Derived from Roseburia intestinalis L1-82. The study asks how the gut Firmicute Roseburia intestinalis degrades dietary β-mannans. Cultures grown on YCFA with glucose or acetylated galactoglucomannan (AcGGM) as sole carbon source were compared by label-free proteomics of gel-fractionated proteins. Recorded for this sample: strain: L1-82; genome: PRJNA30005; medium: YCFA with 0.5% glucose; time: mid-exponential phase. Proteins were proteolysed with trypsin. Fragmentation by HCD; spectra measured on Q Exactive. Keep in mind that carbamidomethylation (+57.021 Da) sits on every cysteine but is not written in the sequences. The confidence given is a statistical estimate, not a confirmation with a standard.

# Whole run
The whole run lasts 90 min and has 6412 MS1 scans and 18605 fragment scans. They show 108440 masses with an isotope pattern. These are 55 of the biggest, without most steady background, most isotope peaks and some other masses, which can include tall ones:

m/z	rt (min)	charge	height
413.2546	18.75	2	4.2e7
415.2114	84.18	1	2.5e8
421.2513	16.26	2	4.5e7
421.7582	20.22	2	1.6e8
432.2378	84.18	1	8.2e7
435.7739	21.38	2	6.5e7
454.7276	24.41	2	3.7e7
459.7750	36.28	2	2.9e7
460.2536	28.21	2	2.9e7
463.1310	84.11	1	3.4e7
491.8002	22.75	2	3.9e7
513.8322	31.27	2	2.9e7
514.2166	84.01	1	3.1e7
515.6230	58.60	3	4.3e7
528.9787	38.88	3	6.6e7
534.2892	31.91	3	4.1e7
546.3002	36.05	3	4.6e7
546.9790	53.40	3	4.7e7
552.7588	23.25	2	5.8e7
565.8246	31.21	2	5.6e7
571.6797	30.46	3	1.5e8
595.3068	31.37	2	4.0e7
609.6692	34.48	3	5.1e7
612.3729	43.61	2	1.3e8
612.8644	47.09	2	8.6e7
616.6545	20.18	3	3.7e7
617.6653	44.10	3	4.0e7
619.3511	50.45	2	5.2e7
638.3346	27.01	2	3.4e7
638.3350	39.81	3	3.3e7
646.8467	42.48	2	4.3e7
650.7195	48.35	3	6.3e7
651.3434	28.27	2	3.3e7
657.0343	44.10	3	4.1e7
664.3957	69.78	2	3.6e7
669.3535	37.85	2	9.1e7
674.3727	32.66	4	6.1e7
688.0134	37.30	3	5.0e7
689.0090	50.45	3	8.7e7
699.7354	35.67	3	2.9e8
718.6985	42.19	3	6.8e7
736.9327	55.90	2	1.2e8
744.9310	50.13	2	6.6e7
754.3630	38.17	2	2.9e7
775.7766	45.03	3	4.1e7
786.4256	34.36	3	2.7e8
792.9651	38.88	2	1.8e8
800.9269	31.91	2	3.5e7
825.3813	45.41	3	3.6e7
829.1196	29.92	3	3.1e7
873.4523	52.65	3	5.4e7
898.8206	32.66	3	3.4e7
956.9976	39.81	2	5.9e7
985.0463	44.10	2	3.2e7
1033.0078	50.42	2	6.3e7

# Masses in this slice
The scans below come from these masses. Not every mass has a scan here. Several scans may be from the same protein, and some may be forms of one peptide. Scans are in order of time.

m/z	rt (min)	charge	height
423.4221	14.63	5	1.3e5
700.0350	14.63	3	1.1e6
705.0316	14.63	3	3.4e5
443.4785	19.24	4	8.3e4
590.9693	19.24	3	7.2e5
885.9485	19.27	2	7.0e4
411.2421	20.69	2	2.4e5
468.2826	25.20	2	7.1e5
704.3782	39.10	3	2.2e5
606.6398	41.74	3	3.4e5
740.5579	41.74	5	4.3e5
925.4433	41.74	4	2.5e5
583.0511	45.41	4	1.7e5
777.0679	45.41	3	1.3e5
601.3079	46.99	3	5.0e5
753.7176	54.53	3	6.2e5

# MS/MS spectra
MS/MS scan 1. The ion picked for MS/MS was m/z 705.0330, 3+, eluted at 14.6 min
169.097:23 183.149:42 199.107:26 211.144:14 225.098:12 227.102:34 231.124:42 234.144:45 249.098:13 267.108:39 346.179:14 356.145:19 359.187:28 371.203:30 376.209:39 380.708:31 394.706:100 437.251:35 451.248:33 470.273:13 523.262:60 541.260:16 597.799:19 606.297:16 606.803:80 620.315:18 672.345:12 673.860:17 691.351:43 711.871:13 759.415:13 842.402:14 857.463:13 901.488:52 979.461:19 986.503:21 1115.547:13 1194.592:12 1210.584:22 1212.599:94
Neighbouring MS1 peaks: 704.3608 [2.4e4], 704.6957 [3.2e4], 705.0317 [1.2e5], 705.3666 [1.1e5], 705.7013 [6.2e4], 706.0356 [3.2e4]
What each peak is: 234.144 -> y2 +SK, 371.203 -> y3 +H, 470.273 -> y4 +V, 672.345 -> y5 +W[Oxidation], 857.463 -> y7 +GK, 986.503 -> y8 +E, 1115.547 -> y9 +E, 1212.599 -> y10 +P, 606.803 -> y10^2, 711.871 -> y12^2 +PI, 523.262 -> b5, 620.315 -> b6 +P, 691.351 -> b7 +A, 346.179 -> b7^2, 394.706 -> b8^2 +P, 901.488 -> b9 +I, 451.248 -> b9^2, 1194.592 -> y10-18, 597.799 -> y10-18^2, 376.209 -> b4-18, 169.097 -> internal PA, 183.149 -> internal PI-28, 199.107 -> internal EP-28, 211.144 -> internal PI, 225.098 -> internal HS, 227.102 -> internal EP, 249.098 -> internal HE-18, 267.108 -> internal HE, 356.145 -> internal PEE, 541.260 -> internal PEEGK
Assignment: GAKHEPAPIPEEGKW[Oxidation]VHSK - highly likely, 90%
Protein: NIF system FeS cluster assembly NifU N-terminal domain-containing protein (RIL182_01791, C7GFG2)

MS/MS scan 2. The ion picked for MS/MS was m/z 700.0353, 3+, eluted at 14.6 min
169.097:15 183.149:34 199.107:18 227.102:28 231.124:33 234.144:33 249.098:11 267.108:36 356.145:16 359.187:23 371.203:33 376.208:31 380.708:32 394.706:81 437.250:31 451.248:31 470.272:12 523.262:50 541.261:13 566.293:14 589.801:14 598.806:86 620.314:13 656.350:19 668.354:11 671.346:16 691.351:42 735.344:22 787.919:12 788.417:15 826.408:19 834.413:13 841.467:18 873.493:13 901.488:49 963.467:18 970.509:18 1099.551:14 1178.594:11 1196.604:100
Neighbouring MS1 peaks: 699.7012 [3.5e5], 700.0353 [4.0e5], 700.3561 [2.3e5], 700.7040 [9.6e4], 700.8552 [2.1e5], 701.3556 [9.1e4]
What each peak is: 234.144 -> y2 +SK, 371.203 -> y3 +H, 470.272 -> y4 +V, 656.350 -> y5 +W, 841.467 -> y7 +GK, 970.509 -> y8 +E, 1099.551 -> y9 +E, 1196.604 -> y10 +P, 598.806 -> y10^2, 787.919 -> y14^2, 523.262 -> b5, 620.314 -> b6 +P, 691.351 -> b7 +A, 394.706 -> b8^2 +P, 901.488 -> b9 +I, 451.248 -> b9^2, 1178.594 -> y10-18, 589.801 -> y10-18^2, 376.208 -> b4-18, 873.493 -> a9, 169.097 -> internal PA, 199.107 -> internal EP-28, 227.102 -> internal EP, 249.098 -> internal HE-18, 267.108 -> internal HE, 356.145 -> internal PEE, 541.261 -> internal PEEGK, 788.417 -> y14^2 M+1
Assignment: GAKHEPAPIPEEGKWVHSK as its M+1 isotope - almost certain, 99%
Protein: NIF system FeS cluster assembly NifU N-terminal domain-containing protein (RIL182_01791, C7GFG2)

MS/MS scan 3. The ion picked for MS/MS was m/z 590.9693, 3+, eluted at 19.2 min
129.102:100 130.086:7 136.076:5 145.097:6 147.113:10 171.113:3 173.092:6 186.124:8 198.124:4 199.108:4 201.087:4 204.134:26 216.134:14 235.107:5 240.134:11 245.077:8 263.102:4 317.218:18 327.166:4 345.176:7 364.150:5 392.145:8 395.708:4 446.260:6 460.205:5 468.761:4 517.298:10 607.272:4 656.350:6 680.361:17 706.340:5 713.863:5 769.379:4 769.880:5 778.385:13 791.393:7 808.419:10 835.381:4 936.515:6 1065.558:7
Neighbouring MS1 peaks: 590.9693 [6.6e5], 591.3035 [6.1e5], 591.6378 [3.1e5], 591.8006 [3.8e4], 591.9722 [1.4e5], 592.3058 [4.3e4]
What each peak is: 147.113 -> y1 +K, 204.134 -> y2 +G, 317.218 -> y3 +L, 446.260 -> y4 +E, 517.298 -> y5 +A, 680.361 -> y6 +Y, 808.419 -> y7 +Q, 936.515 -> y8 +K, 468.761 -> y8^2, 1065.558 -> y9 +E, 656.350 -> y11^2 +FV, 713.863 -> y12^2 +D, 778.385 -> y13^2 +E, 216.134 -> b2 +SK, 345.176 -> b3 +E, 173.092 -> b3^2, 460.205 -> b4 +D, 607.272 -> b5 +F, 706.340 -> b6 +V, 835.381 -> b7 +E, 129.102 -> y1-18, 130.086 -> y1-17, 186.124 -> y2-18, 791.393 -> y7-17, 395.708 -> y7-18^2, 769.379 -> y13-18^2, 198.124 -> b2-18, 199.108 -> b2-17, 327.166 -> b3-18, 171.113 -> internal LG, 201.087 -> internal AE, 235.107 -> internal YA, 245.077 -> internal ED, 263.102 -> internal DF, 364.150 -> internal YAE, 392.145 -> internal EDF, 136.076 -> imm(Y), 769.880 -> y13-18^2 M+1
Assignment: SKEDFVEKQYAELGK - almost certain, 99%
Protein: Zinc-ribbon domain-containing protein (RIL182_00081, C7GAT5)

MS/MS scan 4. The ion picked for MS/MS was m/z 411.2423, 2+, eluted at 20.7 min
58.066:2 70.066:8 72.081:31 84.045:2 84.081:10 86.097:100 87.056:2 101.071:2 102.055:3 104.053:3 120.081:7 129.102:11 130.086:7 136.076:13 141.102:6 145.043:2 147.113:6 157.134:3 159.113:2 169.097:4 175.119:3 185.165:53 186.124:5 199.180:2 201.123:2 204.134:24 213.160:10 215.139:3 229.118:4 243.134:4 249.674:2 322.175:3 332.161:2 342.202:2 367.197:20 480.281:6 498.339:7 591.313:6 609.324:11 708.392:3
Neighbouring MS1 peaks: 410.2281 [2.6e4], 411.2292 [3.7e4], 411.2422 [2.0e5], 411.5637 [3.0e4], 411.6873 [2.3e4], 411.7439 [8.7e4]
What each peak is: 147.113 -> y1 +K, 480.281 -> y4 +FVS, 609.324 -> y5 +E, 213.160 -> b2 +VI, 342.202 -> b3 +E, 129.102 -> y1-18, 130.086 -> y1-17, 591.313 -> y5-18, 185.165 -> a2, 215.139 -> internal IE-28, 243.134 -> internal IE, 72.081 -> imm(V), 84.045 -> imm(E-18), 84.081 -> imm(K-17), 86.097 -> imm(L/I), 102.055 -> imm(E), 120.081 -> imm(F)
Assignment: VIEFVSK - less likely, 25% or other - more likely than not, 75%
Protein: DNA repair helicase RadD (radD, C7GA84), if the peptide is right

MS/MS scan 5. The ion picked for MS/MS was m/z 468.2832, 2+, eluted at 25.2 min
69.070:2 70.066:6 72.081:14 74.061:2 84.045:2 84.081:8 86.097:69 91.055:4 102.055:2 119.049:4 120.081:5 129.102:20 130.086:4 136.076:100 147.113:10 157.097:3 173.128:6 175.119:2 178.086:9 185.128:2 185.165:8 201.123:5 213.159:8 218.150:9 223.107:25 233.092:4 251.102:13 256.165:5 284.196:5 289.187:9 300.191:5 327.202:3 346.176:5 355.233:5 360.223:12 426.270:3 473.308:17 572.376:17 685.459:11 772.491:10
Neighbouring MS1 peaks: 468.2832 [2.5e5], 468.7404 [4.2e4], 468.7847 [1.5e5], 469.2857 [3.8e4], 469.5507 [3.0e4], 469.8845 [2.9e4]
What each peak is: 147.113 -> y1 +K, 218.150 -> y2 +A, 289.187 -> y3 +A, 360.223 -> y4 +A, 473.308 -> y5 +I, 572.376 -> y6 +V, 685.459 -> y7 +I, 772.491 -> y8 +S, 251.102 -> b2 +YS, 129.102 -> y1-18, 130.086 -> y1-17, 201.123 -> y2-17, 233.092 -> b2-18, 346.176 -> b3-18, 223.107 -> a2, 185.128 -> internal IA, 185.165 -> internal IV-28, 213.159 -> internal IV, 256.165 -> internal IAA, 284.196 -> internal VIA, 300.191 -> internal SIV, 327.202 -> internal IAAA, 355.233 -> internal VIAA, 72.081 -> imm(V), 84.081 -> imm(K-17), 86.097 -> imm(L/I), 136.076 -> imm(Y)
Assignment: YSIVIAAAK - almost certain, 99%
Protein: DNA-directed RNA polymerase subunit omega (rpoZ, C7G7Q1)

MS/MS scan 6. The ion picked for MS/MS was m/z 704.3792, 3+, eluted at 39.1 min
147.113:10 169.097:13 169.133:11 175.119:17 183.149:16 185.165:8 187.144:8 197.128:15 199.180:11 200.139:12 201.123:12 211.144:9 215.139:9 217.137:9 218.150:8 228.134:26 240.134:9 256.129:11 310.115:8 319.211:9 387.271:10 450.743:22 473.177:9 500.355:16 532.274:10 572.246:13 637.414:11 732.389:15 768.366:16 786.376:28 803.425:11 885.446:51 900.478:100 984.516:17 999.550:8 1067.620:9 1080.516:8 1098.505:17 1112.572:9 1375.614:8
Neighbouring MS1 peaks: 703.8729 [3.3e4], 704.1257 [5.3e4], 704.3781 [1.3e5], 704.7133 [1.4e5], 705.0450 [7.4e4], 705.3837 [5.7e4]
What each peak is: 147.113 -> y1 +K, 218.150 -> y2 +A, 532.274 -> y5 +NAE, 732.389 -> y7 +SL, 803.425 -> y8 +A, 900.478 -> y9 +P, 450.743 -> y9^2, 999.550 -> y10 +V, 310.115 -> b3 +GDH, 473.177 -> b4 +Y, 572.246 -> b5 +V, 786.376 -> b7 +TL, 885.446 -> b8 +V, 984.516 -> b9 +V, 1112.572 -> b10 +Q, 200.139 -> y2-18, 201.123 -> y2-17, 768.366 -> b7-18, 169.097 -> internal PA, 169.133 -> internal VP-28, 187.144 -> internal TL-28, 197.128 -> internal VP, 215.139 -> internal TL, 228.134 -> internal VQ, 256.129 -> internal PAS
Assignment: GDHYVTLVVQVPASLNAEAK - almost certain, 99%
Protein: Chaperone protein DnaJ (dnaJ, C7GAI3)

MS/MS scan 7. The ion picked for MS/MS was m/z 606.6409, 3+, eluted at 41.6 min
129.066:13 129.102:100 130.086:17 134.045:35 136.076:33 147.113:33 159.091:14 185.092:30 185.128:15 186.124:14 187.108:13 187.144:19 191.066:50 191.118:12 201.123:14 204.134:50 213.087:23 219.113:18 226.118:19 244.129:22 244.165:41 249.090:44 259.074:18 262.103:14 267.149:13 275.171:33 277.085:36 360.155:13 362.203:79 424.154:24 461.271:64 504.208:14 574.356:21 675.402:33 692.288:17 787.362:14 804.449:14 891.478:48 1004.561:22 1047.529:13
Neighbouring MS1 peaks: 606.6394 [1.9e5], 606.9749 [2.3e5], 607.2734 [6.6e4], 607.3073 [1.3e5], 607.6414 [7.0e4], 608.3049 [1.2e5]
What each peak is: 147.113 -> y1 +K, 204.134 -> y2 +G, 275.171 -> y3 +A, 362.203 -> y4 +S, 461.271 -> y5 +V, 574.356 -> y6 +I, 675.402 -> y7 +T, 804.449 -> y8 +E, 891.478 -> y9 +S, 1004.561 -> y10 +L, 277.085 -> b2 +M[Oxidation]E, 424.154 -> b3 +F, 129.102 -> y1-18, 130.086 -> y1-17, 186.124 -> y2-18, 187.108 -> y2-17, 213.087 -> b2-64, 259.074 -> b2-18, 360.155 -> b3-64, 249.090 -> a2, 129.066 -> internal AG, 201.123 -> internal LS, 244.129 -> internal DK
Assignment: M[Oxidation]EFFDKLSETIVSAGK - almost certain, 99%
Protein: Zinc-ribbon domain-containing protein (RIL182_00081, C7GAT5)

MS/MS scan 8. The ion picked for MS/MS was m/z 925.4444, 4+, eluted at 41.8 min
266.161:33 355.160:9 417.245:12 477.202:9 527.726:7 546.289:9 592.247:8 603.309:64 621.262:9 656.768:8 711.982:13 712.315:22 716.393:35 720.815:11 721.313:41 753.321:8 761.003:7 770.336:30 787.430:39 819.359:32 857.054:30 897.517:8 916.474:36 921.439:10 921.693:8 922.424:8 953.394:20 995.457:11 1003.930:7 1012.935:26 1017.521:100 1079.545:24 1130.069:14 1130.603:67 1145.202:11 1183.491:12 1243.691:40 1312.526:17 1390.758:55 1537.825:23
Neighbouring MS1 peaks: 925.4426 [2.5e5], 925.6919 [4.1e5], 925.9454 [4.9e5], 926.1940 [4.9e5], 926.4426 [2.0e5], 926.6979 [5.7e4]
What each peak is: 417.245 -> y3 +IER, 546.289 -> y4 +E, 603.309 -> y5 +G, 716.393 -> y6 +L, 787.430 -> y7 +A, 916.474 -> y8 +E, 1017.521 -> y9 +T, 1130.603 -> y10 +I, 1243.691 -> y11 +L, 1390.758 -> y12 +F, 1537.825 -> y13 +F, 1079.545 -> y18^2, 1130.069 -> y19^2 +T, 1145.202 -> y29^3, 266.161 -> b2 +HK, 753.321 -> b6, 953.394 -> b8 +AE, 477.202 -> b8^2, 527.726 -> b9^2 +T, 1183.491 -> b10 +E, 592.247 -> b10^2, 1312.526 -> b11 +E, 656.768 -> b11^2, 720.815 -> b12^2 +K, 1012.935 -> b17^2, 721.313 -> b18^3 +H, 770.336 -> b19^3 +F, 819.359 -> b20^3 +F, 857.054 -> b21^3 +L, 621.262 -> b5-18, 1003.930 -> b17-18^2, 355.160 -> internal PEQ
Assignment: HKDEENAETEEKTPEQEHFFLITEALGEIER - almost certain, 99%
Protein: Zinc-ribbon domain-containing protein (RIL182_00081, C7GAT5)

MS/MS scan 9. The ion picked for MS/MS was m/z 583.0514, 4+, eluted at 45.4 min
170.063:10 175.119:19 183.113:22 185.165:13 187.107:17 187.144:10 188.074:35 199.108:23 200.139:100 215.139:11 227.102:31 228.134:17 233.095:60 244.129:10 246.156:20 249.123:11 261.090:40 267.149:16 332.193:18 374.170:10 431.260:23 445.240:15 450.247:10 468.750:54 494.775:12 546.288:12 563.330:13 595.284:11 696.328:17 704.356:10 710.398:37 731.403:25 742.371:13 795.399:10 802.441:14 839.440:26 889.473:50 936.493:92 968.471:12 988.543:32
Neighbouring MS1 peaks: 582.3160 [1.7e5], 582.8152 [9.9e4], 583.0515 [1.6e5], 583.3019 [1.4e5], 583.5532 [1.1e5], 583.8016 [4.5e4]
What each peak is: 332.193 -> y3 +GQK, 431.260 -> y4 +V, 546.288 -> y5 +D, 731.403 -> y7 +GK, 802.441 -> y8 +A, 889.473 -> y9 +S, 445.240 -> y9^2, 988.543 -> y10 +V, 494.775 -> y10^2, 261.090 -> b2 +ME, 233.095 -> a2
Assignment: MEFFDKLSETIVSAGKDVGQK - highly likely, 90%
Protein: Zinc-ribbon domain-containing protein (RIL182_00081, C7GAT5)

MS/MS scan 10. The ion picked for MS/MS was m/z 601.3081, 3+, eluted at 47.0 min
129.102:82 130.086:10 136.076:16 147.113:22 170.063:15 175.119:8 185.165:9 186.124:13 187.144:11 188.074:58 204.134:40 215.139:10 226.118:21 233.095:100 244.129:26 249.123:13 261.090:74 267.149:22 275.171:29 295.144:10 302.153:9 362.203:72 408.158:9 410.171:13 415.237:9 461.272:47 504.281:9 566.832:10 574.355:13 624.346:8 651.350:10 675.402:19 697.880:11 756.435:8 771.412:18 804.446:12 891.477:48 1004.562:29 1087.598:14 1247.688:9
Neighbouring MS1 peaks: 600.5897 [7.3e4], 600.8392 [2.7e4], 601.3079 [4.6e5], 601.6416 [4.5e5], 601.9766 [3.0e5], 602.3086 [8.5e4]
Against scan 7, this peptide measures about 16.00 Da lighter. The peaks in common include scan 7's y3, y4, y5, y6, y7, y8, y9 and y10. Shifted by that mass: scan 7's b2 to 261.090, b3 to 408.158.
What each peak is: 147.113 -> y1 +K, 204.134 -> y2 +G, 275.171 -> y3 +A, 362.203 -> y4 +S, 461.272 -> y5 +V, 574.355 -> y6 +I, 675.402 -> y7 +T, 804.446 -> y8 +E, 891.477 -> y9 +S, 1004.562 -> y10 +L, 566.832 -> y11^2 +K, 1247.688 -> y12 +D, 624.346 -> y12^2, 697.880 -> y13^2 +F, 771.412 -> y14^2 +F, 261.090 -> b2 +ME, 408.158 -> b3 +F, 129.102 -> y1-18, 130.086 -> y1-17, 186.124 -> y2-18, 233.095 -> a2, 187.144 -> internal TI-28, 215.139 -> internal TI, 244.129 -> internal DK, 267.149 -> internal FF-28, 295.144 -> internal FF, 410.171 -> internal FFD, 504.281 -> internal FDKL
Assignment: MEFFDKLSETIVSAGK - almost certain, 99%
Protein: Zinc-ribbon domain-containing protein (RIL182_00081, C7GAT5)

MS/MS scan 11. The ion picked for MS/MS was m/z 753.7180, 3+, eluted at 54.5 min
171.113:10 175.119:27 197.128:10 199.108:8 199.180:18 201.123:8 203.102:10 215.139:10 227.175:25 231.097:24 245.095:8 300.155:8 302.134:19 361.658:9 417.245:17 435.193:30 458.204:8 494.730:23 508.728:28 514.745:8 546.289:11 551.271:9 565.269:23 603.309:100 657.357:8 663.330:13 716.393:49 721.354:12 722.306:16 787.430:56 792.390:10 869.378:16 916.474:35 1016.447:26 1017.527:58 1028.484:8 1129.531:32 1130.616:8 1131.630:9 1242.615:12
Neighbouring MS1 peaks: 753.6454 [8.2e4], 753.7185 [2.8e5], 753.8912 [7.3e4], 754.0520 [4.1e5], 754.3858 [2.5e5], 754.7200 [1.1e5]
Relative to scan 8, the neutral mass is about 1439.62 Da lighter. Shared peaks include scan 8's y3, y4, y5, y6, y7, y8 and y9.
What each peak is: 175.119 -> y1 +R, 417.245 -> y3 +IE, 546.289 -> y4 +E, 603.309 -> y5 +G, 716.393 -> y6 +L, 787.430 -> y7 +A, 916.474 -> y8 +E, 1017.527 -> y9 +T, 199.108 -> b2 +TP, 722.306 -> b6, 361.658 -> b6^2, 869.378 -> b7 +F, 435.193 -> b7^2, 1016.447 -> b8 +F, 508.728 -> b8^2, 1129.531 -> b9 +L, 565.269 -> b9^2, 1242.615 -> b10 +I, 663.330 -> b11-18^2, 171.113 -> a2, 300.155 -> a3, 197.128 -> internal IT-18, 199.180 -> internal LI-28, 203.102 -> internal TE-28, 215.139 -> internal IT, 227.175 -> internal LI, 231.097 -> internal TE, 302.134 -> internal TEA
Assignment: TPEQEHFFLITEALGEIER - almost certain, 99%
Protein: Zinc-ribbon domain-containing protein (RIL182_00081, C7GAT5)

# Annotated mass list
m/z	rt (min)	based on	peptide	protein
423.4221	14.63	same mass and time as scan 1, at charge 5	GAKHEPAPIPEEGKW[Oxidation]VHSK	NIF system FeS cluster assembly NifU N-terminal domain-containing protein (C7GFG2)
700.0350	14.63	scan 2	GAKHEPAPIPEEGKWVHSK as its M+1 isotope	NIF system FeS cluster assembly NifU N-terminal domain-containing protein (C7GFG2)
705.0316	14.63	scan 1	GAKHEPAPIPEEGKW[Oxidation]VHSK	NIF system FeS cluster assembly NifU N-terminal domain-containing protein (C7GFG2)
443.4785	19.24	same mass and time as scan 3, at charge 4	SKEDFVEKQYAELGK	Zinc-ribbon domain-containing protein (C7GAT5)
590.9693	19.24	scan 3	SKEDFVEKQYAELGK	Zinc-ribbon domain-containing protein (C7GAT5)
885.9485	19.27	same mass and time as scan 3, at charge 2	SKEDFVEKQYAELGK	Zinc-ribbon domain-containing protein (C7GAT5)
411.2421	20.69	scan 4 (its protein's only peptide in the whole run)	VIEFVSK (only a guess)	radD, if the peptide is right (rests on one peptide)
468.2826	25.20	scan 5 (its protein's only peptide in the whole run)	YSIVIAAAK	rpoZ (rests on one peptide)
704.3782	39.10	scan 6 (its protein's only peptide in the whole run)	GDHYVTLVVQVPASLNAEAK	dnaJ (rests on one peptide)
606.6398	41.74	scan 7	M[Oxidation]EFFDKLSETIVSAGK	Zinc-ribbon domain-containing protein (C7GAT5)
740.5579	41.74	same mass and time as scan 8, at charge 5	HKDEENAETEEKTPEQEHFFLITEALGEIER	Zinc-ribbon domain-containing protein (C7GAT5)
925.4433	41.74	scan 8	HKDEENAETEEKTPEQEHFFLITEALGEIER	Zinc-ribbon domain-containing protein (C7GAT5)
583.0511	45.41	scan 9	MEFFDKLSETIVSAGKDVGQK	Zinc-ribbon domain-containing protein (C7GAT5)
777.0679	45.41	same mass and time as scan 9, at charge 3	MEFFDKLSETIVSAGKDVGQK	Zinc-ribbon domain-containing protein (C7GAT5)
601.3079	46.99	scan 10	MEFFDKLSETIVSAGK	Zinc-ribbon domain-containing protein (C7GAT5)
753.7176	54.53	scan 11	TPEQEHFFLITEALGEIER	Zinc-ribbon domain-containing protein (C7GAT5)

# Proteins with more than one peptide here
- Scans 3, 7, 8, 9, 10 and 11: 5 peptides of Zinc-ribbon domain-containing protein (RIL182_00081, C7GAT5). These scans cover residues 1-21, 37-51 and 57-87 of its 128 residues.